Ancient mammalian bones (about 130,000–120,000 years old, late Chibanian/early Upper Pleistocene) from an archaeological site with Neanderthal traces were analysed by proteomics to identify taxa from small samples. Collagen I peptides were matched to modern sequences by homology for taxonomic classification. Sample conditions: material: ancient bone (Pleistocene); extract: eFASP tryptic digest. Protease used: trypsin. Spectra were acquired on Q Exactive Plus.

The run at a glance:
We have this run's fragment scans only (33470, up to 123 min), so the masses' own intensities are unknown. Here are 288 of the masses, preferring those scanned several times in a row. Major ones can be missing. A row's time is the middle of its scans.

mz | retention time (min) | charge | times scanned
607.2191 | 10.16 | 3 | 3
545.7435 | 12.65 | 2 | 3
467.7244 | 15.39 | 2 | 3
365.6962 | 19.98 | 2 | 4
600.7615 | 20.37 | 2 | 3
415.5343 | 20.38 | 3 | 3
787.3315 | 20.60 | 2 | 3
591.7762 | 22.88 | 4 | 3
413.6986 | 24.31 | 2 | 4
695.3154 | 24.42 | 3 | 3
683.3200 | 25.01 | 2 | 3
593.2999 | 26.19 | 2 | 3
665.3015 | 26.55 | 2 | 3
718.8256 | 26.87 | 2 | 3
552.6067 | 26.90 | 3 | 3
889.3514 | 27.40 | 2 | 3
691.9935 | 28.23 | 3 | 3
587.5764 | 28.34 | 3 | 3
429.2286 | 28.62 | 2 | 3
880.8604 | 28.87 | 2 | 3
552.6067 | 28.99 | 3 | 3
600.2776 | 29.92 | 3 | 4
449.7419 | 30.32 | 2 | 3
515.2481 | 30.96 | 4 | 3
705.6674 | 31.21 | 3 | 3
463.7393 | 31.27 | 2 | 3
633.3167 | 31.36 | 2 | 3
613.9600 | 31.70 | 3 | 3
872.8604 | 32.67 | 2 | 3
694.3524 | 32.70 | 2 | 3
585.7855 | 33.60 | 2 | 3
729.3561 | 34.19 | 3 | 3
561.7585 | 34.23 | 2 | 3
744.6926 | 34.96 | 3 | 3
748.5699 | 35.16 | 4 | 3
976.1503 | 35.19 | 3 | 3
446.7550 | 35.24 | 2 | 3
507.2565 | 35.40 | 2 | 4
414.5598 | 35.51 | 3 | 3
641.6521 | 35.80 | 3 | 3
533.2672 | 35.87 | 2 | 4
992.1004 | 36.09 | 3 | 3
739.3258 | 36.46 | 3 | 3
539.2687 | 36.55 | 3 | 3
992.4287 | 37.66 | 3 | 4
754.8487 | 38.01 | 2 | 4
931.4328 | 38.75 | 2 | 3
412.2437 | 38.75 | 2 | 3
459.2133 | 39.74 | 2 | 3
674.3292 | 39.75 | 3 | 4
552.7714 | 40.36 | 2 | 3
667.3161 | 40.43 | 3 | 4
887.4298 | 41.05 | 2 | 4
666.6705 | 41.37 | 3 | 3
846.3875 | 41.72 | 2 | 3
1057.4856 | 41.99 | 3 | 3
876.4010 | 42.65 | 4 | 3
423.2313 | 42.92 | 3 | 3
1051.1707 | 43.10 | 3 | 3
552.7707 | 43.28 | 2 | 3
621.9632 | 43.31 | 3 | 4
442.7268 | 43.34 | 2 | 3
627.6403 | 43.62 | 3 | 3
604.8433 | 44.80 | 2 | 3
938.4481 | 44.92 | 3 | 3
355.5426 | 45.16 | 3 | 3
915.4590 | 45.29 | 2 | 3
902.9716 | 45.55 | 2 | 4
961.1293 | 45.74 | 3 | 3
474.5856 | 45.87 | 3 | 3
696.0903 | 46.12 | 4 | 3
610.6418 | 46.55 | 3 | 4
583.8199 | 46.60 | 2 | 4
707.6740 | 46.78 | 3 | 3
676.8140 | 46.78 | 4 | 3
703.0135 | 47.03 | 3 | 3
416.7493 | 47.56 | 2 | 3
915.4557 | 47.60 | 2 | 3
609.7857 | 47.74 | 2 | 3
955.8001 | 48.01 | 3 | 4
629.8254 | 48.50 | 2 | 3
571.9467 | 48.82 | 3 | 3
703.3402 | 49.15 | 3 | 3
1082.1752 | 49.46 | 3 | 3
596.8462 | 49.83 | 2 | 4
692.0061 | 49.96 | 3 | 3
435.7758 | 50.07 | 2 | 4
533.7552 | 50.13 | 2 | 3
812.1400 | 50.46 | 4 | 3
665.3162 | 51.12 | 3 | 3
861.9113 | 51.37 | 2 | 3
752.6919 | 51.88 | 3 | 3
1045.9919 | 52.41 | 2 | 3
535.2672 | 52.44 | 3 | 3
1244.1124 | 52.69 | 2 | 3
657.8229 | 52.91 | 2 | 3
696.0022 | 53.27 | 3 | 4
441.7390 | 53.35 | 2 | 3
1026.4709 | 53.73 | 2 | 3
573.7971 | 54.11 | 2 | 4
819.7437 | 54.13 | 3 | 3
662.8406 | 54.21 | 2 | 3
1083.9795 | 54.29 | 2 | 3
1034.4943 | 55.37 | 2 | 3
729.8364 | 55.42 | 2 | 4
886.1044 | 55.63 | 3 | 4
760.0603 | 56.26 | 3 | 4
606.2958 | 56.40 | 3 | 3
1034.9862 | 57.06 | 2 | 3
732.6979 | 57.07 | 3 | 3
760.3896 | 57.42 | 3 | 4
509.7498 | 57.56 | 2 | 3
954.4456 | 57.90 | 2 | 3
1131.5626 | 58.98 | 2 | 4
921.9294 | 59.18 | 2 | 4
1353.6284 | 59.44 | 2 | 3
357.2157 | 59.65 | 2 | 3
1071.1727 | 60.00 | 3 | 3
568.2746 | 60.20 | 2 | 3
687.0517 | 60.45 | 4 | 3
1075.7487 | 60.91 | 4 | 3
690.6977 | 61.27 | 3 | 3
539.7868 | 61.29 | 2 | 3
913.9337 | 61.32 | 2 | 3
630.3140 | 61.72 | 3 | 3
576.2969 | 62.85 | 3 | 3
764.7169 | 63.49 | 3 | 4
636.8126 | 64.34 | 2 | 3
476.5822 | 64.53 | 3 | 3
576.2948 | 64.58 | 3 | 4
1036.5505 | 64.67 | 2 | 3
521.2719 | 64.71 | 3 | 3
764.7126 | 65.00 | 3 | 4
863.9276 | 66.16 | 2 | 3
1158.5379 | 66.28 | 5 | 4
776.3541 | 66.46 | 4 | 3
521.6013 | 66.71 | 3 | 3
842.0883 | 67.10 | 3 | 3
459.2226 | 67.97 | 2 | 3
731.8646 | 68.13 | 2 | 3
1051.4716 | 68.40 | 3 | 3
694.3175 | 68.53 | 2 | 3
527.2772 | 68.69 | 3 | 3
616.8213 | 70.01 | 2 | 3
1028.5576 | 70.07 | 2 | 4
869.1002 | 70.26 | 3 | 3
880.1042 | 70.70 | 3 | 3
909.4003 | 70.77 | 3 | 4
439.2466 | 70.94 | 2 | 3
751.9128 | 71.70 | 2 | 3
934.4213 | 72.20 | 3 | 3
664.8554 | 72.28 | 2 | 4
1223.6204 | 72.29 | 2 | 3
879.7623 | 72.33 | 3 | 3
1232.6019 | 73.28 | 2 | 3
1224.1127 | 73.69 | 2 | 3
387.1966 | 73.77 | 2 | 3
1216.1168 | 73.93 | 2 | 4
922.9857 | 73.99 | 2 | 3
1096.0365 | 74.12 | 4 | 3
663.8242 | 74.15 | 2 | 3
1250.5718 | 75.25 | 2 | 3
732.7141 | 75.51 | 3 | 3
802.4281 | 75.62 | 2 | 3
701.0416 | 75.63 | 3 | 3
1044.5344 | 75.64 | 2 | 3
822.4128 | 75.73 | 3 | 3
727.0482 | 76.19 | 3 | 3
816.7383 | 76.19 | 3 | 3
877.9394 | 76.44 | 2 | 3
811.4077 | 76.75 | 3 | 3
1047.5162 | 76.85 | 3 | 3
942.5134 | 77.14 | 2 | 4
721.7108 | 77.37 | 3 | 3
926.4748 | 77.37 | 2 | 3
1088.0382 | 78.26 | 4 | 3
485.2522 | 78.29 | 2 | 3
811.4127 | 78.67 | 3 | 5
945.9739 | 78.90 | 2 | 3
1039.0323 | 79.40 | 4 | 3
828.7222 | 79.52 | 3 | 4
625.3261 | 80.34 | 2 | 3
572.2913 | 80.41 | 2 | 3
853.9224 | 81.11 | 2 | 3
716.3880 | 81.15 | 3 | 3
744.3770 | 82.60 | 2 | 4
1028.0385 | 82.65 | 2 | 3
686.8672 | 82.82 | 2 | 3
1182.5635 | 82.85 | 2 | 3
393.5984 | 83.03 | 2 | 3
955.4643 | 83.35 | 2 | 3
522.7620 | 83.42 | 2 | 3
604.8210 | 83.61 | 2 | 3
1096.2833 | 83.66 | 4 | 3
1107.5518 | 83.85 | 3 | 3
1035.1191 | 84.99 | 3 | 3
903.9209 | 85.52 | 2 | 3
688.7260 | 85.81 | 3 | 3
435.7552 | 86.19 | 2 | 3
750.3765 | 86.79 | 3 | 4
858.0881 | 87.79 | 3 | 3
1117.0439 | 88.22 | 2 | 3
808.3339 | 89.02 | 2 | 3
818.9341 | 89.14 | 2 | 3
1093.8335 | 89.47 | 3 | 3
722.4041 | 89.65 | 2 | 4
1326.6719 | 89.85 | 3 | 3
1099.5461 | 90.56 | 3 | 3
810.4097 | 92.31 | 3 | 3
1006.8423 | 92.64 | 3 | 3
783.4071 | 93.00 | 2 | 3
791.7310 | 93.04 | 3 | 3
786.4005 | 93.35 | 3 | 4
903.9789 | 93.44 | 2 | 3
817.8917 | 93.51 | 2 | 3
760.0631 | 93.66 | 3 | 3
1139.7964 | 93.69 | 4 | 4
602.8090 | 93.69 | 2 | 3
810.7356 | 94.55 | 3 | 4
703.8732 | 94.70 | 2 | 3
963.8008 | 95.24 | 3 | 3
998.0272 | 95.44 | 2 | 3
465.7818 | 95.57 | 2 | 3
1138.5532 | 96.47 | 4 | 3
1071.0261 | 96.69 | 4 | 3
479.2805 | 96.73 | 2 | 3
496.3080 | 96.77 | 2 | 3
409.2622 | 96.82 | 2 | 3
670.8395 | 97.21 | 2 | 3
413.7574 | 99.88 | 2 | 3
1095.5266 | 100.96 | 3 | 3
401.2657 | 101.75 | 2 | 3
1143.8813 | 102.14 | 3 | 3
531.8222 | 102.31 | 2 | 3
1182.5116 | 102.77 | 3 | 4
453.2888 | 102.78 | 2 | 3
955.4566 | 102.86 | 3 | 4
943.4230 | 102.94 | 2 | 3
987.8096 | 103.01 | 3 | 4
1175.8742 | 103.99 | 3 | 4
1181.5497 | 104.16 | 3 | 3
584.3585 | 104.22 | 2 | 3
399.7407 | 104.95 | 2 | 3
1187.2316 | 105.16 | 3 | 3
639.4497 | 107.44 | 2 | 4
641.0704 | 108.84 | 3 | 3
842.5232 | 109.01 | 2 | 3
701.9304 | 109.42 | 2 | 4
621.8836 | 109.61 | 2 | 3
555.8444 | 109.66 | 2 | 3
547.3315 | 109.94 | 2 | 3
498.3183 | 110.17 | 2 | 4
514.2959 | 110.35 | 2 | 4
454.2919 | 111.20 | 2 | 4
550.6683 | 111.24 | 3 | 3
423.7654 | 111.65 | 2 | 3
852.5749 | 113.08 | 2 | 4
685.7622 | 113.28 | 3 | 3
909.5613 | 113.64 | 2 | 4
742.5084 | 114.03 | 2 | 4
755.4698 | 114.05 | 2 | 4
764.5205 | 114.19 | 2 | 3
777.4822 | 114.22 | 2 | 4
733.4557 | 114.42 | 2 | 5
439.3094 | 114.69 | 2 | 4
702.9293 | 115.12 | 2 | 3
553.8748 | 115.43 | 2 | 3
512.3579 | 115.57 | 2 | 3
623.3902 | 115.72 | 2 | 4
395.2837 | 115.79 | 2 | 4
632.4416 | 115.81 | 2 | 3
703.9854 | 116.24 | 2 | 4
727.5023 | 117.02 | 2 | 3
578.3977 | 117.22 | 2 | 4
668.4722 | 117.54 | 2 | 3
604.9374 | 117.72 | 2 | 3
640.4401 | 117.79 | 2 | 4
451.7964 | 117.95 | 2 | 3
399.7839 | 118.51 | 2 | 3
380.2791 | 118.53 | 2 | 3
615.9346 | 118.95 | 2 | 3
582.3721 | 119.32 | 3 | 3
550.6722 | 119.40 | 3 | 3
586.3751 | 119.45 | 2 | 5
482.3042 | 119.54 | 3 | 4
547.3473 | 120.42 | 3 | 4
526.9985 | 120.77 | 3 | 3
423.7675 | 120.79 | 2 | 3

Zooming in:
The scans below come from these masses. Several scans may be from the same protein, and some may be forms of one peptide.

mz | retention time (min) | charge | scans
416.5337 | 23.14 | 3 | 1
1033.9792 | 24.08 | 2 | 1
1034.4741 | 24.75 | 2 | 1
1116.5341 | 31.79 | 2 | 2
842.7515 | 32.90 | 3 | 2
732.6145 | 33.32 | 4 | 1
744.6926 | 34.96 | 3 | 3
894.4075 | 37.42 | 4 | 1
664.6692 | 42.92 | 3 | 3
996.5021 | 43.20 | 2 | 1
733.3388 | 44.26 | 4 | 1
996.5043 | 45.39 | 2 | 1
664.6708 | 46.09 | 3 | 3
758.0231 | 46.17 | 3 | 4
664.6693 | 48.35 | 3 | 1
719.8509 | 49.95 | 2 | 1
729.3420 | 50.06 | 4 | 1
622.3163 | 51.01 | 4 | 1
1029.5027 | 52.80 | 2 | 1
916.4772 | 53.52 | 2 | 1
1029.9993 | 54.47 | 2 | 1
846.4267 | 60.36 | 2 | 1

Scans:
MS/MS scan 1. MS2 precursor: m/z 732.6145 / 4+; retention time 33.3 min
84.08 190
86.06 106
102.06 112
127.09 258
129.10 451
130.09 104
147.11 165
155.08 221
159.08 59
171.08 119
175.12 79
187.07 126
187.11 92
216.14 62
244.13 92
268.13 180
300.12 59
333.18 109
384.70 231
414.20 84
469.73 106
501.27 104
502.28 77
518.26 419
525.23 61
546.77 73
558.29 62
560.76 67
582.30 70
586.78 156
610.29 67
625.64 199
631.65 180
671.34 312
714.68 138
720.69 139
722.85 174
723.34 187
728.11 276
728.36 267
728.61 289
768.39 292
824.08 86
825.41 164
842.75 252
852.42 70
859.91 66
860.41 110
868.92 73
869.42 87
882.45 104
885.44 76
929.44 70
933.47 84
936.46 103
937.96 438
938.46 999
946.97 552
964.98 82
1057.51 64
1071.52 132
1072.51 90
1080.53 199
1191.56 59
Peak annotations:
y1: 147.11
y3: 333.18
y5: 501.27
y6: 558.29
y7: 671.34
y8: 768.39
y8²⁺: 384.70
y9: 825.41
y10: 938.46
y10²⁺: 469.73
y11²⁺: 518.26
y12²⁺: 546.77
y18²⁺: 852.42
y20²⁺: 936.46
y21²⁺: 964.98
y27³⁺: 842.75
y28³⁺: 885.44
y30³⁺: 933.47
b2: 187.07
b18²⁺: 868.92
b20²⁺: 946.97
b20³⁺: 631.65
b23²⁺: 1080.53
b23³⁺: 720.69
y1-H2O: 129.10
y1-NH3: 130.09
b18-H2O²⁺: 859.91
b18-NH3²⁺: 860.41
b20-H2O²⁺: 937.96
b23-H2O²⁺: 1071.52
a1: 102.06
a2: 159.08
prec-H2O⁴⁺: 728.11
prec-NH3⁴⁺: 728.36
int. GP-CO: 127.09
int. GP: 155.08
int. P[Oxidation]G: 171.08
int. SK: 216.14
int. GPP[Oxidation]: 268.13
int. P[Oxidation]GE: 300.12
int. P[Oxidation]GPAGE: 525.23
imm K-NH3: 84.08
prec-NH3⁴⁺ 13C: 728.61
b18²⁺ 13C: 869.42
Candidate: EGSKGPRGETGPAGRP[Oxidation]GEVGPP[Oxidation]GPP[Oxidation]GPAGEK (65%)
Source protein: Collagen alpha-1(I) chain (COL1A1, P02453, Bos taurus), if the peptide is right

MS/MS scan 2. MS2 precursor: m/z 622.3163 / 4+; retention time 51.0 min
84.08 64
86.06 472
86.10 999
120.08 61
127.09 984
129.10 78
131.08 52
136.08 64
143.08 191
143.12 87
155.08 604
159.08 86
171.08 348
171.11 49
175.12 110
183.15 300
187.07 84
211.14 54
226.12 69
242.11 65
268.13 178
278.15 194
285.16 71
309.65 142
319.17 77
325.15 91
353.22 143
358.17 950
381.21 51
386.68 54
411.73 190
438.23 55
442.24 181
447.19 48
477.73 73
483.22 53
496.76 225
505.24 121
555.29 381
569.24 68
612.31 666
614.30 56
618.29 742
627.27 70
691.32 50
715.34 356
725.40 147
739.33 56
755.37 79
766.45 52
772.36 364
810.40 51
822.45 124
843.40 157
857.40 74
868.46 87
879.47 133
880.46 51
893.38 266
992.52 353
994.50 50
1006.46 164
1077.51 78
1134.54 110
Peak annotations:
y1: 175.12
y4: 442.24
y5: 555.29
y5²⁺: 278.15
y6: 612.31
y7: 725.40
y8: 822.45
y8²⁺: 411.73
y9: 879.47
y10: 992.52
y10²⁺: 496.76
b2: 155.08
b3: 268.13
b4: 325.15
b6: 483.22
b8: 627.27
b16²⁺: 691.32
a2: 127.09
int. SA-CO: 131.08
int. P[Oxidation]G-CO: 143.08
int. GL-CO: 143.12
int. SA: 159.08
int. P[Oxidation]G: 171.08
int. GL: 171.11
int. PI-CO: 183.15
int. PI: 211.14
int. GLN: 285.16
int. GKDG: 358.17
int. LP[Oxidation]GP: 381.21
int. P[Oxidation]GPIG: 438.23
imm K-NH3: 84.08
imm L/I: 86.10
Candidate: GPP[Oxidation]GSAGSP[Oxidation]GKDGLNGLP[Oxidation]GPIGP[Oxidation]P[Oxidation]GPR (60%)
Source protein: Collagen alpha-1(I) chain (COL1A1, P02453, Bos taurus), if the peptide is right

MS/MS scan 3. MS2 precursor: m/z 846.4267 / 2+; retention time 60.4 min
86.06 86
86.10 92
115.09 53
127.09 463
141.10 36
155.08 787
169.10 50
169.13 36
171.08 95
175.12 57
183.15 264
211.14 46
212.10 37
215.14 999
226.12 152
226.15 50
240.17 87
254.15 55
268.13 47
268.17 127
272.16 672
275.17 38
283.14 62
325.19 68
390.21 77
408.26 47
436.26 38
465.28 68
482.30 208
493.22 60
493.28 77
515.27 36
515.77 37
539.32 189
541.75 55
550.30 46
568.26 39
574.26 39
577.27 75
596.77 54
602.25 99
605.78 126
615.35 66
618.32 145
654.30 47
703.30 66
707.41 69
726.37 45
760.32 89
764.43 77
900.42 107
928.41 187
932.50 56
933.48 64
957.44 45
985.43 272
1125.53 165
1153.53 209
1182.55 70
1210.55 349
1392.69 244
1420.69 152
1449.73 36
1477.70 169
Peak annotations:
y2: 215.14
y3: 272.16
y5: 482.30
y6: 539.32
y8: 707.41
y9: 764.43
b6: 602.25
b7: 703.30
b8: 760.32
b10: 928.41
b11: 985.43
b11²⁺: 493.22
b12²⁺: 541.75
b13: 1153.53
b13²⁺: 577.27
b14: 1210.55
b14²⁺: 605.78
b15²⁺: 654.30
b16: 1420.69
b17: 1477.70
y3-H2O: 254.15
b13-H2O²⁺: 568.26
b14-H2O²⁺: 596.77
a6: 574.26
a10: 900.42
a11: 957.44
a13: 1125.53
a14: 1182.55
a16: 1392.69
int. GP-CO: 127.09
int. PA-CO: 141.10
int. GP: 155.08
int. PA: 169.10
int. PI-CO: 183.15
int. PI: 211.14
int. GPA: 226.12
int. GPI: 268.17
int. GPAG: 283.14
int. GPIG: 325.19
int. PAGPI: 436.26
int. PAGPIG: 493.28
imm L/I: 86.10
Candidate: SGDRGETGPAGPAGPIGPV (99%)
Source protein: Collagen alpha-1(I) chain (COL1A1, P02453, Bos taurus)

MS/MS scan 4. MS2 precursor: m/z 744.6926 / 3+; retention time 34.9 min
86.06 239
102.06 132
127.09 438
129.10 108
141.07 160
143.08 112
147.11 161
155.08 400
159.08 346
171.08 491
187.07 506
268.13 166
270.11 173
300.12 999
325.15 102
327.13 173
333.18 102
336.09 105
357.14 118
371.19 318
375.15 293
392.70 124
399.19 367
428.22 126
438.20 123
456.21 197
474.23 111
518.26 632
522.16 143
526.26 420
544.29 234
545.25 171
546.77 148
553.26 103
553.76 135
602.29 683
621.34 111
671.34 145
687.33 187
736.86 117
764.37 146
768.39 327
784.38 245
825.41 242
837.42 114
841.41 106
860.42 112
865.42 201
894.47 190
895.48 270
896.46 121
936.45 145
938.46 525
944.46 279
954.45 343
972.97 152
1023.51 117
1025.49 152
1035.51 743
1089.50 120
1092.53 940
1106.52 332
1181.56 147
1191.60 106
Peak annotations:
y1: 147.11
y3: 333.18
y7: 671.34
y8: 768.39
y9: 825.41
y10: 938.46
y11: 1035.51
y11²⁺: 518.26
y12: 1092.53
y12²⁺: 546.77
y13: 1191.60
y20²⁺: 944.46
y21²⁺: 972.97
y22²⁺: 1023.51
b2: 187.07
y1-H2O: 129.10
y16-H2O²⁺: 736.86
b3-H2O: 270.11
b4-H2O: 327.13
a2: 159.08
int. GPP[Oxidation]: 268.13
int. P[Oxidation]GE: 300.12
int. GPP[Oxidation]G: 325.15
int. P[Oxidation]GEV: 399.19
int. P[Oxidation]GPP[Oxidation]G: 438.20
int. P[Oxidation]GEVG: 456.21
int. P[Oxidation]GEVGP: 553.26
imm E: 102.06
Candidate: GETGP[Oxidation]AGRP[Oxidation]GEVGPP[Oxidation]GPP[Oxidation]GPAGEK (15%) / GETGPAGRP[Oxidation]GEVGPP[Oxidation]GP[Oxidation]P[Oxidation]GPAGEK (5%) / GETGPAGRP[Oxidation]GEVGPP[Oxidation]GPP[Oxidation]GP[Oxidation]AGEK (5%)
The fragments leave the site open.
Source protein: Collagen alpha-1(I) chain (COL1A1, P02453, Bos taurus), if the peptide is right

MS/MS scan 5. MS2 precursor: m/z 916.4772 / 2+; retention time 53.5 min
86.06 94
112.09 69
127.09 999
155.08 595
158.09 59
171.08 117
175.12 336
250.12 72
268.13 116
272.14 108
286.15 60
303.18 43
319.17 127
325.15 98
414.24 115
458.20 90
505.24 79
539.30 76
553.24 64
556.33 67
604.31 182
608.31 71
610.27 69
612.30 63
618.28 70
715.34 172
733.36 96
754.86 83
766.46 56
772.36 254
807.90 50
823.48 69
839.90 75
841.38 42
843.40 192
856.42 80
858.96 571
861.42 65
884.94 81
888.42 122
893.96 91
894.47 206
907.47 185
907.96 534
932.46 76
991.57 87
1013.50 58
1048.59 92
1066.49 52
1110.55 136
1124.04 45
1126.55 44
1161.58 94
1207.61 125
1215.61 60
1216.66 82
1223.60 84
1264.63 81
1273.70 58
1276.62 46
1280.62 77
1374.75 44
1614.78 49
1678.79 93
Peak annotations:
y1: 175.12
y3: 303.18
y8: 766.46
y9: 823.48
y11: 991.57
y12: 1048.59
y15: 1273.70
y16: 1374.75
y19²⁺: 858.96
b2: 272.14
b4: 458.20
b9: 841.38
b11²⁺: 505.24
b12: 1066.49
b14: 1276.62
y1-NH3: 158.09
y3-NH3: 286.15
y6-NH3: 539.30
prec-H2O²⁺: 907.47
prec-NH3²⁺: 907.96
imm R-NH3: 112.09
Candidate: DRGETGPAGPAGPIGPVGAR (99%)
Source protein: Collagen alpha-1(I) chain (COL1A1, P02453, Bos taurus)

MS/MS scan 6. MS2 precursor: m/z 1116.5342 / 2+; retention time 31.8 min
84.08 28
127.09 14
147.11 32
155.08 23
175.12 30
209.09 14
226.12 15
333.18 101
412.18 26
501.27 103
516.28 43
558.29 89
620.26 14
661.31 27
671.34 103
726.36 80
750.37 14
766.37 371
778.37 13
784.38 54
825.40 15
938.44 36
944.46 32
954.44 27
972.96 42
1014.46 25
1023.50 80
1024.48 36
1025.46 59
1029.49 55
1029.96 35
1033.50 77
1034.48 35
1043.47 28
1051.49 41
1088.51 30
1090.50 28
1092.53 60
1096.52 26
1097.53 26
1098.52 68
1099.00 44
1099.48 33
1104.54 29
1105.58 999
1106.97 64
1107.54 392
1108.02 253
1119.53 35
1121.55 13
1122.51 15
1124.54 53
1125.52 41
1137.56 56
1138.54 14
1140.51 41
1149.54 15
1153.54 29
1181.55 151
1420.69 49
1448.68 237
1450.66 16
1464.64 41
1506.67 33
Peak annotations:
y1: 147.11
y3: 333.18
y5: 501.27
y6: 558.29
y7: 671.34
y8: 784.38
y10: 954.44
y11: 1051.49
y20²⁺: 944.46
y21²⁺: 972.96
y22²⁺: 1023.50
b8: 726.36
b11: 1025.46
b12: 1124.54
b13: 1181.55
b16: 1448.68
b23²⁺: 1043.47
y8-H2O: 766.37
y11-H2O: 1033.50
y11-NH3: 1034.48
y12-H2O: 1090.50
a16: 1420.69
prec-H2O²⁺: 1107.54
prec-NH3²⁺: 1108.02
int. GP-CO: 127.09
int. GP: 155.08
int. GPA: 226.12
imm K-NH3: 84.08
Candidate: GETGPAGRP[Oxidation]GEVGPP[Oxidation]GP[Oxidation]P[Oxidation]GPAGEK (75%)
Source protein: Collagen alpha-1(I) chain (COL1A1, P02453, Bos taurus), if the peptide is right

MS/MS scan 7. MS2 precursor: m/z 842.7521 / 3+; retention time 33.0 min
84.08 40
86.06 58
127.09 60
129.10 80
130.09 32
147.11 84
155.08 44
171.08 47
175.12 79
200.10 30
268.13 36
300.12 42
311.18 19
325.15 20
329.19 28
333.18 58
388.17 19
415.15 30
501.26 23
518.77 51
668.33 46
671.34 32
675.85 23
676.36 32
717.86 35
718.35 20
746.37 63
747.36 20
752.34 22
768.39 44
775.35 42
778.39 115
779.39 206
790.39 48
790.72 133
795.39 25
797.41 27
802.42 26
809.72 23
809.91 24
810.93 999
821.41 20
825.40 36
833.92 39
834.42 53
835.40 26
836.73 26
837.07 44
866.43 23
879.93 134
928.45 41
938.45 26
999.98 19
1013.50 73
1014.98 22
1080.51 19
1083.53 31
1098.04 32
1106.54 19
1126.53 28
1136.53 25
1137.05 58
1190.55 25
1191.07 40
Peak annotations:
y1: 147.11
y3: 333.18
y5: 501.26
y7: 671.34
y8: 768.39
y9: 825.40
y10: 938.45
b2: 155.08
b3: 311.18
b11²⁺: 518.77
b14²⁺: 668.33
b15²⁺: 717.86
b16²⁺: 746.37
b19²⁺: 879.93
b20²⁺: 928.45
b22²⁺: 1013.50
b26²⁺: 1190.55
y1-H2O: 129.10
y1-NH3: 130.09
a2: 127.09
prec-H2O³⁺: 836.73
prec-NH3³⁺: 837.07
int. GPP[Oxidation]: 268.13
int. P[Oxidation]GE: 300.12
int. GPP[Oxidation]G: 325.15
imm K-NH3: 84.08
Candidate: GPRGETGPAGRP[Oxidation]GEVGPP[Oxidation]GPP[Oxidation]GPAGEK (40%)
Source protein: Collagen alpha-1(I) chain (COL1A1, P02453, Bos taurus), if the peptide is right

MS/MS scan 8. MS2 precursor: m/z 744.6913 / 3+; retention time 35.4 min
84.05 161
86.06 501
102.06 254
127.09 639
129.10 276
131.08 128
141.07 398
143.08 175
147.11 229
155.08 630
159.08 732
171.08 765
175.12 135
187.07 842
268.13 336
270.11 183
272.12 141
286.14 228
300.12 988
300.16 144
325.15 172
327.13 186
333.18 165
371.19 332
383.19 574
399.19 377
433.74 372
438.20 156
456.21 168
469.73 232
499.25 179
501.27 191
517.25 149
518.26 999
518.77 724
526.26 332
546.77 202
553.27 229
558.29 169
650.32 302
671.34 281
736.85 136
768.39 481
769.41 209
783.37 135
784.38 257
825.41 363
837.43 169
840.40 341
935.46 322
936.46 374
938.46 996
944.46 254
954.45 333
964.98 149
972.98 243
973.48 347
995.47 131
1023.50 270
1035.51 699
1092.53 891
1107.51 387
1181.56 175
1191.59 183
Peak annotations:
y1: 147.11
y3: 333.18
y5: 501.27
y6: 558.29
y7: 671.34
y8: 768.39
y9: 825.41
y10: 938.46
y10²⁺: 469.73
y11: 1035.51
y11²⁺: 518.26
y12: 1092.53
y12²⁺: 546.77
y13: 1191.59
y20²⁺: 944.46
y21²⁺: 972.98
y22²⁺: 1023.50
b2: 187.07
y1-H2O: 129.10
y16-H2O²⁺: 736.85
y20-H2O²⁺: 935.46
b3-H2O: 270.11
b4-H2O: 327.13
a2: 159.08
int. GP-CO: 127.09
int. GP[Oxidation]-CO: 143.08
int. GP: 155.08
int. GP[Oxidation]: 171.08
int. GPP[Oxidation]: 268.13
int. TGP[Oxidation]: 272.12
int. GEV: 286.14
int. P[Oxidation]GE: 300.12
int. GPP[Oxidation]G: 325.15
int. EVGP: 383.19
int. P[Oxidation]GEV: 399.19
int. P[Oxidation]GPP[Oxidation]G: 438.20
int. P[Oxidation]GEVG: 456.21
int. P[Oxidation]GEVGP: 553.27
imm E-H2O: 84.05
imm E: 102.06
y21²⁺ 13C: 973.48
Candidate: GETGP[Oxidation]AGRP[Oxidation]GEVGPP[Oxidation]GPP[Oxidation]GPAGEK (65%)
Source protein: Collagen alpha-1(I) chain (COL1A1, P02453, Bos taurus), if the peptide is right

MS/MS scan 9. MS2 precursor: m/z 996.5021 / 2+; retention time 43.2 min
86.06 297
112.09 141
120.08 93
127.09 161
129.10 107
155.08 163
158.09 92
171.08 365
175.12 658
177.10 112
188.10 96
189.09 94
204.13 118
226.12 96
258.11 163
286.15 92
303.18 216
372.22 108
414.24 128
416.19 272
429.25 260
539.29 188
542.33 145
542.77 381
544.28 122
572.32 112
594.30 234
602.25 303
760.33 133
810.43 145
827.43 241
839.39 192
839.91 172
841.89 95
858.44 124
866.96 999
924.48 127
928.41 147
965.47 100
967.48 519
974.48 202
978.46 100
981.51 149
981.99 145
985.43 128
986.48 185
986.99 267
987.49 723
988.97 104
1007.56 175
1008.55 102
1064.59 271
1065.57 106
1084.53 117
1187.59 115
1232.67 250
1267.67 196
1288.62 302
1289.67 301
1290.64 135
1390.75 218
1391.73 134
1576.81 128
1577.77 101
Peak annotations:
y1: 175.12
y3: 303.18
y6: 572.32
y11: 1007.56
y12: 1064.59
y14: 1232.67
y16: 1390.75
y18: 1576.81
y19²⁺: 866.96
y20²⁺: 924.48
b4: 416.19
b6: 602.25
b8: 760.33
b10: 928.41
b11: 985.43
y1-NH3: 158.09
y3-NH3: 286.15
y19-NH3²⁺: 858.44
prec-H2O²⁺: 987.49
int. GP-CO: 127.09
int. GP: 155.08
int. GP[Oxidation]: 171.08
int. GPA: 226.12
imm R-NH3: 112.09
Candidate: SGDRGETGPAGPAGPIGP[Oxidation]VGAR (25%) / SGDRGETGPAGP[Oxidation]AGPIGPVGAR (5%) / SGDRGETGPAGPAGP[Oxidation]IGPVGAR (5%)
The fragments leave the site open.
Source protein: Collagen alpha-1(I) chain (COL1A1, P02453, Bos taurus), if the peptide is right

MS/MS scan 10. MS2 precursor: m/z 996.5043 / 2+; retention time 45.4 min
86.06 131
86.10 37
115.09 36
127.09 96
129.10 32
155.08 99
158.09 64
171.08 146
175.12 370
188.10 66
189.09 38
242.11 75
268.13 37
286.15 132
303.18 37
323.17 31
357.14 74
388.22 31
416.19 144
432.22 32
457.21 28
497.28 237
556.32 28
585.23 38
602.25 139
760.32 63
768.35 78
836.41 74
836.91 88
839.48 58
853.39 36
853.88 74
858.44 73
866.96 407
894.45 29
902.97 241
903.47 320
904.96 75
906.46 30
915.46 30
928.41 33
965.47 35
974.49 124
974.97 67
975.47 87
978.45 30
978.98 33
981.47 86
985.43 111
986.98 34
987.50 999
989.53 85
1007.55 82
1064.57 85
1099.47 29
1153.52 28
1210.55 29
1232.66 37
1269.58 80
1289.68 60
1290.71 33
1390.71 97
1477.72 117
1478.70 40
Peak annotations:
y1: 175.12
y3: 303.18
y6: 556.32
y9: 839.48
y11: 1007.55
y12: 1064.57
y14: 1232.66
y15: 1289.68
y19²⁺: 866.96
b4: 416.19
b6: 602.25
b8: 760.32
b10: 928.41
b11: 985.43
b13: 1153.52
b14: 1210.55
y1-NH3: 158.09
y3-NH3: 286.15
y19-NH3²⁺: 858.44
y20-H2O²⁺: 915.46
b6-NH3: 585.23
b19-H2O²⁺: 836.41
b19-NH3²⁺: 836.91
prec-H2O²⁺: 987.50
int. GP-CO: 127.09
int. GP: 155.08
int. GP[Oxidation]: 171.08
int. AGP[Oxidation]: 242.11
int. PAGP: 323.17
imm L/I: 86.10
Candidate: SGDRGETGPAGPAGP[Oxidation]IGPVGAR (35%) / SGDRGETGPAGPAGPIGP[Oxidation]VGAR (35%)
The fragments leave the site open.
Source protein: Collagen alpha-1(I) chain (COL1A1, P02453, Bos taurus), if the peptide is right

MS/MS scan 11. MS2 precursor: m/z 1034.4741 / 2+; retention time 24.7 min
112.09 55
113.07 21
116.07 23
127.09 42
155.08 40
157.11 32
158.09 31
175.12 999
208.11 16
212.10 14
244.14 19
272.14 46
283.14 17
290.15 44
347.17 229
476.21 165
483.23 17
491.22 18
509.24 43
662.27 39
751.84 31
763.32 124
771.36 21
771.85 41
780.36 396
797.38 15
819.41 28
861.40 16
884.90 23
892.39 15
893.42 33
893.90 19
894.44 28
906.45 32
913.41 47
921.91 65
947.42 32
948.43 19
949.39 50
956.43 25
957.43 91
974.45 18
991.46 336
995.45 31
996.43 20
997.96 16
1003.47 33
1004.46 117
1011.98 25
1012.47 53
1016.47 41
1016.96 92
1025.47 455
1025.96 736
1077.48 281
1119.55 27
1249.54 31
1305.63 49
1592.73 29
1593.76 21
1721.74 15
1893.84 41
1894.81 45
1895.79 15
Peak annotations:
y1: 175.12
y2: 290.15
y3: 347.17
y4: 476.21
y6: 662.27
y7: 763.32
y9: 949.39
y10: 1077.48
y12: 1249.54
y14²⁺: 751.84
y15²⁺: 780.36
y18²⁺: 921.91
y19²⁺: 957.43
b2: 155.08
b4: 283.14
b6: 509.24
b9: 819.41
b11: 991.46
b12: 1119.55
b14: 1305.63
b17: 1592.73
b18²⁺: 861.40
b20: 1893.84
b20²⁺: 947.42
y1-H2O: 157.11
y1-NH3: 158.09
y2-H2O: 272.14
y15-H2O²⁺: 771.36
y15-NH3²⁺: 771.85
y17-NH3²⁺: 884.90
y18-NH3²⁺: 913.41
y19-H2O²⁺: 948.43
b3-H2O: 208.11
b6-H2O: 491.22
a2: 127.09
prec-H2O²⁺: 1025.47
prec-NH3²⁺: 1025.96
imm R-NH3: 112.09
Candidate: GPAGPQ[Deamidated]GPRGDKGETGEQ[Deamidated]GDR (98%)
Source protein: Collagen alpha-1(I) chain (COL1A1, P02453, Bos taurus)

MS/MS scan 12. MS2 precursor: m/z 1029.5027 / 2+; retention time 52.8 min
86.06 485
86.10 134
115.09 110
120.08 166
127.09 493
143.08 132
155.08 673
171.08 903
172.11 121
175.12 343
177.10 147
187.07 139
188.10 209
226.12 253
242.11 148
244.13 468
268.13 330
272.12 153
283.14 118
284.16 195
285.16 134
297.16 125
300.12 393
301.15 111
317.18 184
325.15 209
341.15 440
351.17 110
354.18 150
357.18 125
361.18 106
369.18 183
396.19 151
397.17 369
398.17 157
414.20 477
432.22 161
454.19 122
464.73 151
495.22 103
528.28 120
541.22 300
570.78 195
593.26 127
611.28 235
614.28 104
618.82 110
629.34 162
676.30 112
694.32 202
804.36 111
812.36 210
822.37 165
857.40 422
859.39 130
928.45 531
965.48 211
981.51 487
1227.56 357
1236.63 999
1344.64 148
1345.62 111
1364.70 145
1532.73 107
Peak annotations:
y1: 175.12
y3: 361.18
y4: 432.22
y10: 981.51
y13: 1236.63
y13²⁺: 618.82
y15: 1364.70
y22²⁺: 965.48
b3: 226.12
b4: 283.14
b5: 354.18
b9: 694.32
b11: 822.37
y5-NH3: 528.28
b9-H2O: 676.30
b11-H2O: 804.36
int. APGA: 297.16
int. PGAD: 341.15
int. PGADG: 398.17
int. PGADGP: 495.22
imm L/I: 86.10
Candidate: GAPGADGPAGAPGTPGPQGIAGQ[Deamidated]R (90%)
Source protein: Collagen alpha-1(I) chain (COL1A1, P02453, Bos taurus)

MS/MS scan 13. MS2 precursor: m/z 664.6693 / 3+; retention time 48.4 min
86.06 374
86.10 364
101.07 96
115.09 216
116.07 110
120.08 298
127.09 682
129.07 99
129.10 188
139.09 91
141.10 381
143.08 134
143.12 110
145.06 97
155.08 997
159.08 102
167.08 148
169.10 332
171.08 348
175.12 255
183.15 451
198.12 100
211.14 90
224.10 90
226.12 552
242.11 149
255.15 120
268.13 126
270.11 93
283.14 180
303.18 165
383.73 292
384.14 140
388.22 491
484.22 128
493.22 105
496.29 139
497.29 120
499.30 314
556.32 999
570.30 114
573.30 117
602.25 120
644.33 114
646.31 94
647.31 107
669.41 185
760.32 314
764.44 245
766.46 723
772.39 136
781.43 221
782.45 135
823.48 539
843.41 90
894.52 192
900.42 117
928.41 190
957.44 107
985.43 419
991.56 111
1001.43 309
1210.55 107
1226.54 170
Compared with scan 5, the neutral mass is about 160.05 Da heavier. Shared peaks include scan 5's y1, y3, y8 and y9. Shifted by that mass: scan 5's b12 to 1226.54 (b14 here).
Peak annotations:
y1: 175.12
y3: 303.18
y5: 499.30
y6: 556.32
y7: 669.41
y8: 766.46
y8²⁺: 383.73
y9: 823.48
y10: 894.52
b2: 145.06
b6: 602.25
b8: 760.32
b10: 928.41
b11: 985.43
b11²⁺: 493.22
b14: 1226.54
b11-H2O²⁺: 484.22
a10: 900.42
a11: 957.44
int. GPA: 226.12
int. AGP[Oxidation]: 242.11
int. GPAG: 283.14
imm L/I: 86.10
Candidate: SGDRGETGPAGP[Oxidation]AGPIGPVGAR (65%) / SGDRGETGP[Oxidation]AGPAGPIGPVGAR (5%)
The fragments leave the site open.
Source protein: Collagen alpha-1(I) chain (COL1A1, P02453, Bos taurus), if the peptide is right

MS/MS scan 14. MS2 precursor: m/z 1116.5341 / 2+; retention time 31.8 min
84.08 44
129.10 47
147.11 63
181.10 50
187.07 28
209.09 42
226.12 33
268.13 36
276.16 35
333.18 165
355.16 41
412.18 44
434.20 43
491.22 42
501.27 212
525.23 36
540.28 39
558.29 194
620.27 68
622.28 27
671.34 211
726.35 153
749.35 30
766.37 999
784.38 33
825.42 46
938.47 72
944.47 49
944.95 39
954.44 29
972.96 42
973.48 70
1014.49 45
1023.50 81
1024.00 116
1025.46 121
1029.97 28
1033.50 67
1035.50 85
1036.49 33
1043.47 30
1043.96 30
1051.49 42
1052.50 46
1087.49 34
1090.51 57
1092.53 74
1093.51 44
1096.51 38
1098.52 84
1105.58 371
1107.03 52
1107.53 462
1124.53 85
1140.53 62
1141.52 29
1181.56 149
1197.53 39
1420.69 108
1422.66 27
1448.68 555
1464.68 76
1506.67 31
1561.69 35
Peak annotations:
y1: 147.11
y2: 276.16
y3: 333.18
y5: 501.27
y6: 558.29
y7: 671.34
y8: 784.38
y10: 954.44
y11: 1051.49
y20²⁺: 944.47
y21²⁺: 972.96
y22²⁺: 1023.50
b2: 187.07
b8: 726.35
b11: 1025.46
b12: 1124.53
b13: 1181.56
b16: 1448.68
b23²⁺: 1043.47
y1-H2O: 129.10
y6-H2O: 540.28
y8-H2O: 766.37
y11-H2O: 1033.50
y12-H2O: 1090.51
y22-H2O²⁺: 1014.49
a16: 1420.69
prec-H2O²⁺: 1107.53
int. GPA: 226.12
int. GPP[Oxidation]: 268.13
int. PAGE: 355.16
int. P[Oxidation]GPAGE: 525.23
imm K-NH3: 84.08
y22²⁺ 13C: 1024.00
y11 13C: 1052.50
Candidate: GETGPAGRP[Oxidation]GEVGPP[Oxidation]GP[Oxidation]P[Oxidation]GPAGEK (35%) / GETGPAGRP[Oxidation]GEVGP[Oxidation]P[Oxidation]GPP[Oxidation]GPAGEK (30%) / GETGPAGRP[Oxidation]GEVGP[Oxidation]PGP[Oxidation]P[Oxidation]GPAGEK (10%)
The fragments leave the site open.
Source protein: Collagen alpha-1(I) chain (COL1A1, P02453, Bos taurus), if the peptide is right

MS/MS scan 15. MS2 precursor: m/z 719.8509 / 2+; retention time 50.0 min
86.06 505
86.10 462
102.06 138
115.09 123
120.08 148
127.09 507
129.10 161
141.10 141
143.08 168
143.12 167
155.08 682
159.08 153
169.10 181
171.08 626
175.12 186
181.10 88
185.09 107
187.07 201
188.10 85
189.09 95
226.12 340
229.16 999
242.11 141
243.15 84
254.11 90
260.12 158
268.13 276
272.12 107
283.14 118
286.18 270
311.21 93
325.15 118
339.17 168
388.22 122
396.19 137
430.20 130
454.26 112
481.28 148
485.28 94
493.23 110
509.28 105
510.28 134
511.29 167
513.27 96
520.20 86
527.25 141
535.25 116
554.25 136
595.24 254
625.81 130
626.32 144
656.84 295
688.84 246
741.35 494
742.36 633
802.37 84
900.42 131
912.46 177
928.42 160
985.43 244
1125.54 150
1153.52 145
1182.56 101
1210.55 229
Peak annotations:
y2: 229.16
y3: 286.18
y5: 454.26
y6: 511.29
b10: 928.42
b11: 985.43
b11²⁺: 493.23
b13: 1153.52
b14: 1210.55
a10: 900.42
a13: 1125.54
a14: 1182.56
int. GPA: 226.12
int. GPAG: 283.14
imm L/I: 86.10
imm E: 102.06
Candidate: SGDRGETGPAGPAGPI (45%)
Source protein: Collagen alpha-1(I) chain (COL1A1, P02453, Bos taurus), if the peptide is right

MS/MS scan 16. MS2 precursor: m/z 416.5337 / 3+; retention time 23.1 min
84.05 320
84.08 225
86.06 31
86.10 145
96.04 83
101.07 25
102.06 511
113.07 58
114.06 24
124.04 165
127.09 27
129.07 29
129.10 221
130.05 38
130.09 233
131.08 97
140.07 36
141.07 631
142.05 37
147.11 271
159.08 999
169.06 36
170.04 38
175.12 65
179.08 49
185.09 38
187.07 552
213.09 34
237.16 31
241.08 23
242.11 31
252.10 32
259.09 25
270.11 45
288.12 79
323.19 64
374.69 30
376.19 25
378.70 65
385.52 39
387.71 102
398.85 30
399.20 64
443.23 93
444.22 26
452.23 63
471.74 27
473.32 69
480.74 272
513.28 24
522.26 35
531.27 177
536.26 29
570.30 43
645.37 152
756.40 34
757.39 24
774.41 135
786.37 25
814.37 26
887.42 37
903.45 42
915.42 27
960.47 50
Peak annotations:
y1: 147.11
y4: 473.32
y4²⁺: 237.16
y6: 645.37
y6²⁺: 323.19
y7: 774.41
y7²⁺: 387.71
y8: 903.45
y8²⁺: 452.23
y9: 960.47
y9²⁺: 480.74
y10²⁺: 531.27
b2: 187.07
b3: 288.12
y1-H2O: 129.10
y1-NH3: 130.09
y7-H2O: 756.40
y7-NH3: 757.39
y7-H2O²⁺: 378.70
y8-H2O²⁺: 443.23
y9-H2O²⁺: 471.74
y10-H2O²⁺: 522.26
b2-H2O: 169.06
b3-H2O: 270.11
a2: 159.08
int. EQ[Deamidated]-H2O: 241.08
int. EQ[Deamidated]: 259.09
imm E-H2O: 84.05
imm K-NH3: 84.08
imm L/I: 86.10
imm E: 102.06
Candidate: GETGEQ[Deamidated]GDRGIK (99%)
Source protein: Collagen alpha-1(I) chain (COL1A1, P02453, Bos taurus)

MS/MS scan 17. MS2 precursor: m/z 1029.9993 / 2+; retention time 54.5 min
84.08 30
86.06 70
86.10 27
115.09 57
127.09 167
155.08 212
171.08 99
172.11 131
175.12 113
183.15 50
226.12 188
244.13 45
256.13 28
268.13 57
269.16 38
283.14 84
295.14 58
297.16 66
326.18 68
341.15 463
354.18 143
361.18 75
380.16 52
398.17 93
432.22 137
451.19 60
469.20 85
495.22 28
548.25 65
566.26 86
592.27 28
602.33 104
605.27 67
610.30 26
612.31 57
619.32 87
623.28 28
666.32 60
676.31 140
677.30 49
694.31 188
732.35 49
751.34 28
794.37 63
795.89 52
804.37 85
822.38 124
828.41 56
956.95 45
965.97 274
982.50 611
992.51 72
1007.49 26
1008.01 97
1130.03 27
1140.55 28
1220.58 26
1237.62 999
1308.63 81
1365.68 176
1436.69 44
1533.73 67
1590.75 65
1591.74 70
Compared with scan 12, this peptide measures about 0.99 Da heavier. Shared peaks include that scan's b3, b4, b5, b9, b11, y1, y3 and y4. Moved by the same mass, divided by the ion's charge: that scan's y10 to 982.50, y13 to 1237.62, y13²⁺ to 619.32, y15 to 1365.68, y22²⁺ to 965.97.
Peak annotations:
y1: 175.12
y3: 361.18
y4: 432.22
y6: 602.33
y10: 982.50
y13: 1237.62
y13²⁺: 619.32
y15: 1365.68
y18²⁺: 795.89
y22²⁺: 965.97
b3: 226.12
b4: 283.14
b5: 354.18
b6: 469.20
b8: 623.28
b9: 694.31
b10: 751.34
b11: 822.38
y13-NH3: 1220.58
y13-H2O²⁺: 610.30
y22-H2O²⁺: 956.95
b6-H2O: 451.19
b8-H2O: 605.27
b9-H2O: 676.31
b11-H2O: 804.37
a5: 326.18
a9: 666.32
int. PG-CO: 127.09
int. PG: 155.08
int. PGT: 256.13
int. APGA: 297.16
int. PGAD: 341.15
int. PGADG: 398.17
int. PGADGP: 495.22
imm L/I: 86.10
Candidate: GAPGADGPAGAPGTPGPQ[Deamidated]GIAGQ[Deamidated]R (95%)
Source protein: Collagen alpha-1(I) chain (COL1A1, P02453, Bos taurus)

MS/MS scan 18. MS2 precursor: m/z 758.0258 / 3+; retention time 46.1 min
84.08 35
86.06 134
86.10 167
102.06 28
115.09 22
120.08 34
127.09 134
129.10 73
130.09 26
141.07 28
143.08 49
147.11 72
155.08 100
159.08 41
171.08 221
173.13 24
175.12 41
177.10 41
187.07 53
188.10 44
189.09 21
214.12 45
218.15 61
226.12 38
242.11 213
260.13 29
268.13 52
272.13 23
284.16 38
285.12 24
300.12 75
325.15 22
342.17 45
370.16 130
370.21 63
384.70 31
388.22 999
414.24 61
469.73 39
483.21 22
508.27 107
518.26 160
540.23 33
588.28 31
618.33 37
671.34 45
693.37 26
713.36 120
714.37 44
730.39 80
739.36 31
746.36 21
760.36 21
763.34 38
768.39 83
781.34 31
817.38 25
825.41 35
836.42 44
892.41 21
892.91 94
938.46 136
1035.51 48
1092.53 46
Peak annotations:
b2: 187.07
b9: 760.36
b10: 817.38
b12: 1035.51
b13: 1092.53
a2: 159.08
imm K-NH3: 84.08
imm E: 102.06
imm F: 120.08
Candidate: GEPGPPGPAGFAGPPGADGQPGAKGE (30%)
Source protein: Collagen alpha-1(I) chain (COL1A1, P02453, Bos taurus), if the peptide is right

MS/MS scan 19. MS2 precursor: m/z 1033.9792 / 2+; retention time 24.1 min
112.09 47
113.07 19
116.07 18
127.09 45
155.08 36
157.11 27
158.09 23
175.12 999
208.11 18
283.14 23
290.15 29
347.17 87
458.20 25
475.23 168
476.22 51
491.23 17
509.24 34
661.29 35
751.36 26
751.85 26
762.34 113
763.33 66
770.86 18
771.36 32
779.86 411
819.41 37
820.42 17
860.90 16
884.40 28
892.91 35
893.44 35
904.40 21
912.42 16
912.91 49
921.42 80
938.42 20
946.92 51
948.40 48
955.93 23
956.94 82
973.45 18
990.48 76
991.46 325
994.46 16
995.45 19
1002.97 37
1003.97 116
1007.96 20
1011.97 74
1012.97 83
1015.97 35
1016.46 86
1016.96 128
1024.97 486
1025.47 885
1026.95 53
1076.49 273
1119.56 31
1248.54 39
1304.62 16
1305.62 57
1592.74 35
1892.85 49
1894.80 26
Relative to scan 11, this peptide measures about 0.99 Da lighter. Shared peaks include scan 11's b9, b11, b12, b14, b17, y1, y2 and y3. Moved by the same mass, divided by the ion's charge: that scan's b18²⁺ to 860.90, b20 to 1892.85, b20²⁺ to 946.92, y4 to 475.23, y6 to 661.29.
Peak annotations:
y1: 175.12
y2: 290.15
y3: 347.17
y4: 475.23
y6: 661.29
y7: 762.34
y9: 948.40
y10: 1076.49
y12: 1248.54
y14²⁺: 751.36
y15²⁺: 779.86
y17²⁺: 892.91
y18²⁺: 921.42
y19²⁺: 956.94
b2: 155.08
b4: 283.14
b6: 509.24
b9: 819.41
b11: 991.46
b12: 1119.56
b14: 1305.62
b17: 1592.74
b18²⁺: 860.90
b20: 1892.85
b20²⁺: 946.92
y1-H2O: 157.11
y1-NH3: 158.09
y4-NH3: 458.20
y15-H2O²⁺: 770.86
y17-NH3²⁺: 884.40
y18-H2O²⁺: 912.42
y18-NH3²⁺: 912.91
b3-H2O: 208.11
b6-H2O: 491.23
b11-H2O: 973.45
b20-NH3²⁺: 938.42
a2: 127.09
prec-H2O²⁺: 1024.97
prec-NH3²⁺: 1025.47
imm R-NH3: 112.09
y15-H2O²⁺ 13C: 771.36
Candidate: GPAGPQ[Deamidated]GPRGDKGETGEQGDR (98%)
Source protein: Collagen alpha-1(I) chain (COL1A1, P02453, Bos taurus)

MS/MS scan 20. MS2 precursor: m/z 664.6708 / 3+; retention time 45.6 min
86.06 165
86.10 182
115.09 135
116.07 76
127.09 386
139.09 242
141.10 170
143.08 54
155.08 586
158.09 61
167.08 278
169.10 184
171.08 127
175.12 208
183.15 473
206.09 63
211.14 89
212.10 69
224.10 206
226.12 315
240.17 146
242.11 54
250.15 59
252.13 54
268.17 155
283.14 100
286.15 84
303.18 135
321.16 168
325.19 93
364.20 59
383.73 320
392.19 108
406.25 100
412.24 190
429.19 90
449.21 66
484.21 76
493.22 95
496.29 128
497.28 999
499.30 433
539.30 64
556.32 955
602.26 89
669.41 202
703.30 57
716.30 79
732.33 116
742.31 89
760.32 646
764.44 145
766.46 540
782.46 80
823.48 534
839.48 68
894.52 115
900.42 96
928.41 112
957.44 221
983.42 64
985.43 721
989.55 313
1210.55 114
Peak annotations: no assignments
Candidate: not identified

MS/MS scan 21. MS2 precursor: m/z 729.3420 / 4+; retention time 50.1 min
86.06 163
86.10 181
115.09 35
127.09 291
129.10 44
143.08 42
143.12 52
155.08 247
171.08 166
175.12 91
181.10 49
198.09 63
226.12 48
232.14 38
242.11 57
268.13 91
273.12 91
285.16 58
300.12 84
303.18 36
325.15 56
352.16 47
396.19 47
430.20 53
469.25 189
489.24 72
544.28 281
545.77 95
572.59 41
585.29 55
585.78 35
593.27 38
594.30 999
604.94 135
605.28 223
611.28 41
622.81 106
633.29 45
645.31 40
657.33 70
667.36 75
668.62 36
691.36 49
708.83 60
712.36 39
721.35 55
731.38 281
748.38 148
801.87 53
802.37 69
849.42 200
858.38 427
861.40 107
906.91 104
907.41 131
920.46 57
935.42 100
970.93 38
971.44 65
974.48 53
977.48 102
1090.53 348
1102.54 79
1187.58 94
Peak annotations:
y1: 175.12
y2: 232.14
y5: 489.24
y9²⁺: 430.20
y15²⁺: 708.83
y17²⁺: 801.87
y18²⁺: 858.38
y18³⁺: 572.59
y19²⁺: 906.91
y19³⁺: 604.94
y20²⁺: 935.42
y21²⁺: 970.93
b2: 155.08
b3: 268.13
b4: 325.15
b10: 861.40
b11: 974.48
b13: 1102.54
a2: 127.09
int. AGP: 226.12
int. GAP[Oxidation]: 242.11
int. P[Oxidation]GE: 300.12
imm L/I: 86.10
y19³⁺ 13C: 605.28
y17²⁺ 13C: 802.37
y19²⁺ 13C: 907.41
y21²⁺ 13C: 971.44
Candidate: GPP[Oxidation]GPMGPPGLAGPP[Oxidation]GESGREGAP[Oxidation]GAEGSP[Oxidation]GR (35%)
Source protein: Collagen alpha-1(I) chain (COL1A1, P02453, Bos taurus), if the peptide is right

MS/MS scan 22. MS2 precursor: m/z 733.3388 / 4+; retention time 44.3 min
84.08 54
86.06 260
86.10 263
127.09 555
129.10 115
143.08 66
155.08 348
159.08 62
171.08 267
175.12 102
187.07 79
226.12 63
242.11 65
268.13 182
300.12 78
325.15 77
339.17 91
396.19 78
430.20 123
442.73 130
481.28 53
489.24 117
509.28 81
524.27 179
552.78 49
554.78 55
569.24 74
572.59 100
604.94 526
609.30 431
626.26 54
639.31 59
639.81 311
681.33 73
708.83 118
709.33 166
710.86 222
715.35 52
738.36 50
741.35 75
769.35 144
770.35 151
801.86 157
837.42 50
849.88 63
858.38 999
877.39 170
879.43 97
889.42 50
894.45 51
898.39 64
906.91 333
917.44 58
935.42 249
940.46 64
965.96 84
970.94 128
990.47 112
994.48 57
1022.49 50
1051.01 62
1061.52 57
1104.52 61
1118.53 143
Peak annotations:
y1: 175.12
y5: 489.24
y9²⁺: 430.20
y15²⁺: 708.83
y17²⁺: 801.86
y18²⁺: 858.38
y18³⁺: 572.59
y19²⁺: 906.91
y19³⁺: 604.94
y20²⁺: 935.42
y21²⁺: 970.94
y24²⁺: 1104.52
b2: 155.08
b3: 268.13
b4: 325.15
b6: 569.24
b7: 626.26
b10: 877.39
b11: 990.47
b12: 1061.52
b13: 1118.53
y18-NH3²⁺: 849.88
y19-NH3²⁺: 898.39
a2: 127.09
int. P[Oxidation]G-CO: 143.08
int. GE-CO: 159.08
int. P[Oxidation]G: 171.08
int. GE: 187.07
int. AGP: 226.12
int. GAP[Oxidation]: 242.11
int. P[Oxidation]GE: 300.12
int. AGPP[Oxidation]: 339.17
imm L/I: 86.10
y15²⁺ 13C: 709.33
Candidate: GPP[Oxidation]GPM[Oxidation]GPPGLAGPP[Oxidation]GESGREGAP[Oxidation]GAEGSP[Oxidation]GR (35%) / GPP[Oxidation]GP[Oxidation]MGPPGLAGPP[Oxidation]GESGREGAP[Oxidation]GAEGSP[Oxidation]GR (25%) / GPP[Oxidation]GPMGPP[Oxidation]GLAGPP[Oxidation]GESGREGAP[Oxidation]GAEGSP[Oxidation]GR (5%)
The fragments leave the site open.
Source protein: Collagen alpha-1(I) chain (COL1A1, P02453, Bos taurus), if the peptide is right

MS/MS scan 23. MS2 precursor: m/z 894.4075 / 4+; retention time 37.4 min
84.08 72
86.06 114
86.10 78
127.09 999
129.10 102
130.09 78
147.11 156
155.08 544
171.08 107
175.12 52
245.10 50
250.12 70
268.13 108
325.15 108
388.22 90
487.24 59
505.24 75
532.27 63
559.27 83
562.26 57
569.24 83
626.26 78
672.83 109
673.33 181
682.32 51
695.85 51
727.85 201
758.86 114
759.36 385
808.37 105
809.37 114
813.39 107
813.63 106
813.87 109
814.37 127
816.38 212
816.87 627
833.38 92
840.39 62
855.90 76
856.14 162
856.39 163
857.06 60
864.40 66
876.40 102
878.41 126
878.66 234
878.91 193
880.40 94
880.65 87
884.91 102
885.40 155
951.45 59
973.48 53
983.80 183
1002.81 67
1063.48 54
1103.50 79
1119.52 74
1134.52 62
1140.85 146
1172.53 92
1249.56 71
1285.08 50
Peak annotations:
y1: 147.11
y4: 388.22
y6: 532.27
y10: 973.48
y10²⁺: 487.24
y12²⁺: 559.27
y18²⁺: 808.37
y22³⁺: 682.32
y25²⁺: 1172.53
y26³⁺: 814.37
y27²⁺: 1249.56
y27³⁺: 833.38
y28²⁺: 1285.08
y28³⁺: 857.06
y31³⁺: 951.45
y32³⁺: 983.80
y33³⁺: 1002.81
y37³⁺: 1140.85
b2: 155.08
b3: 268.13
b4: 325.15
b6: 569.24
b7: 626.26
b13: 1134.52
y1-H2O: 129.10
y1-NH3: 130.09
b3-H2O: 250.12
b6-CH4SO: 505.24
b7-CH4SO: 562.26
a2: 127.09
prec-CH4SO⁴⁺: 878.41
int. P[Oxidation]G: 171.08
int. PM[Oxidation]: 245.10
imm K-NH3: 84.08
imm L/I: 86.10
prec-CH4SO⁴⁺ 13C: 878.66
prec-CH4SO⁴⁺ 13C2: 878.91
Candidate: GPP[Oxidation]GPM[Oxidation]GPP[Oxidation]GLAGPP[Oxidation]GESGREGAP[Oxidation]GAEGSP[Oxidation]GRDGSP[Oxidation]GAK (20%) / GPP[Oxidation]GP[Oxidation]MGPP[Oxidation]GLAGPP[Oxidation]GESGREGAP[Oxidation]GAEGSP[Oxidation]GRDGSP[Oxidation]GAK (15%)
The fragments leave the site open.
Source protein: Collagen alpha-1(I) chain (COL1A1, P02453, Bos taurus), if the peptide is right

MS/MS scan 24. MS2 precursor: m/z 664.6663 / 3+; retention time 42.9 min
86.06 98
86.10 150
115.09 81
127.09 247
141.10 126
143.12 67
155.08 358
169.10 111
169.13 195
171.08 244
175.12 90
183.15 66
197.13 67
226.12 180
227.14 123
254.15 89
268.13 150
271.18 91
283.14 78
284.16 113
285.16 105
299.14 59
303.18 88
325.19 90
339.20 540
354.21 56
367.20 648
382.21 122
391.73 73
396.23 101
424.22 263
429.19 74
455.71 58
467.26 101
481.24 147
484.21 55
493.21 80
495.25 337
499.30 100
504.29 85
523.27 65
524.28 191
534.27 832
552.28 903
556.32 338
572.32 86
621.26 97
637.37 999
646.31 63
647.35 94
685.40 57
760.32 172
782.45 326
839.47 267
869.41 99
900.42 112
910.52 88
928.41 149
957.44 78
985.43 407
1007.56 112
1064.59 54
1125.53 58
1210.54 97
Against scan 3, this peptide measures about 300.14 Da heavier. Recurring here: that scan's b8, b10, b11 and b14. Moved by the same mass: that scan's y5 to 782.45 (y8 here), y6 to 839.47 (y9 here), y8 to 1007.56 (y11 here), y9 to 1064.59 (y12 here).
Peak annotations:
y1: 175.12
y3: 303.18
y5: 499.30
y6: 556.32
y8: 782.45
y8²⁺: 391.73
y9: 839.47
y10: 910.52
y11: 1007.56
y11²⁺: 504.29
y12: 1064.59
b8: 760.32
b9²⁺: 429.19
b10: 928.41
b11: 985.43
b14: 1210.54
y12-NH3²⁺: 524.28
b10-H2O²⁺: 455.71
b11-H2O²⁺: 484.21
a10: 900.42
a11: 957.44
int. GPA: 226.12
int. GPV: 254.15
int. GPAG: 283.14
int. GP[Oxidation]I: 284.16
int. PVGA: 325.19
imm L/I: 86.10
Candidate: SGDRGETGPAGPAGP[Oxidation]IGPVGAR (60%)
Source protein: Collagen alpha-1(I) chain (COL1A1, P02453, Bos taurus), if the peptide is right

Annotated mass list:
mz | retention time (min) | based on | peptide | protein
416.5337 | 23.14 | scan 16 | GETGEQ[Deamidated]GDRGIK | COL1A1
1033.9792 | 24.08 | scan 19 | GPAGPQ[Deamidated]GPRGDKGETGEQGDR | COL1A1
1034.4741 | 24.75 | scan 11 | GPAGPQ[Deamidated]GPRGDKGETGEQ[Deamidated]GDR | COL1A1
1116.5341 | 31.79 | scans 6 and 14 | GETGPAGRP[Oxidation]GEVGPP[Oxidation]GP[Oxidation]P[Oxidation]GPAGEK (uncertain) | COL1A1, if the peptide is right
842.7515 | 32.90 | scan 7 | GPRGETGPAGRP[Oxidation]GEVGPP[Oxidation]GPP[Oxidation]GPAGEK (only a guess) | COL1A1, if the peptide is right
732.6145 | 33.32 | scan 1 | EGSKGPRGETGPAGRP[Oxidation]GEVGPP[Oxidation]GPP[Oxidation]GPAGEK (uncertain) | COL1A1, if the peptide is right
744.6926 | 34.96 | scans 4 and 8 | GETGP[Oxidation]AGRP[Oxidation]GEVGPP[Oxidation]GPP[Oxidation]GPAGEK (uncertain) | COL1A1, if the peptide is right
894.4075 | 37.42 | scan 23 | GPP[Oxidation]GPM[Oxidation]GPP[Oxidation]GLAGPP[Oxidation]GESGREGAP[Oxidation]GAEGSP[Oxidation]GRDGSP[Oxidation]GAK (only a guess) | COL1A1, if the peptide is right
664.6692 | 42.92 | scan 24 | SGDRGETGPAGPAGP[Oxidation]IGPVGAR (uncertain) | COL1A1, if the peptide is right
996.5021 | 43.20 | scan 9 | SGDRGETGPAGPAGPIGP[Oxidation]VGAR (only a guess) | COL1A1, if the peptide is right
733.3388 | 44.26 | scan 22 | GPP[Oxidation]GPM[Oxidation]GPPGLAGPP[Oxidation]GESGREGAP[Oxidation]GAEGSP[Oxidation]GR (only a guess) | COL1A1, if the peptide is right
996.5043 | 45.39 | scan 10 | SGDRGETGPAGPAGP[Oxidation]IGPVGAR (only a guess) | COL1A1, if the peptide is right
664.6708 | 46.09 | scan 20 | unknown | -
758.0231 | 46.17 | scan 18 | GEPGPPGPAGFAGPPGADGQPGAKGE (only a guess) | COL1A1, if the peptide is right
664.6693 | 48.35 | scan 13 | SGDRGETGPAGP[Oxidation]AGPIGPVGAR (uncertain) | COL1A1, if the peptide is right
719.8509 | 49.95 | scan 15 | SGDRGETGPAGPAGPI (only a guess) | COL1A1, if the peptide is right
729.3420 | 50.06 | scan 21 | GPP[Oxidation]GPMGPPGLAGPP[Oxidation]GESGREGAP[Oxidation]GAEGSP[Oxidation]GR (only a guess) | COL1A1, if the peptide is right
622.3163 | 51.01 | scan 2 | GPP[Oxidation]GSAGSP[Oxidation]GKDGLNGLP[Oxidation]GPIGP[Oxidation]P[Oxidation]GPR (uncertain) | COL1A1, if the peptide is right
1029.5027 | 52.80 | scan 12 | GAPGADGPAGAPGTPGPQGIAGQ[Deamidated]R | COL1A1
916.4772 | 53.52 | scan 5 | DRGETGPAGPAGPIGPVGAR | COL1A1
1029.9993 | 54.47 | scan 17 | GAPGADGPAGAPGTPGPQ[Deamidated]GIAGQ[Deamidated]R | COL1A1
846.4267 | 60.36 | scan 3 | SGDRGETGPAGPAGPIGPV | COL1A1

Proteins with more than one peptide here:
- Scans 3, 5, 11, 12, 16, 17 and 19: 5 peptides of Collagen alpha-1(I) chain (COL1A1, P02453, Bos taurus). These scans cover residues 934-957 and 1062-1107 of its 1463 residues. Scans 1, 2, 4, 6, 7, 8, 9, 10, 13, 14, 15, 18, 21, 22, 23 and 24 may belong here too.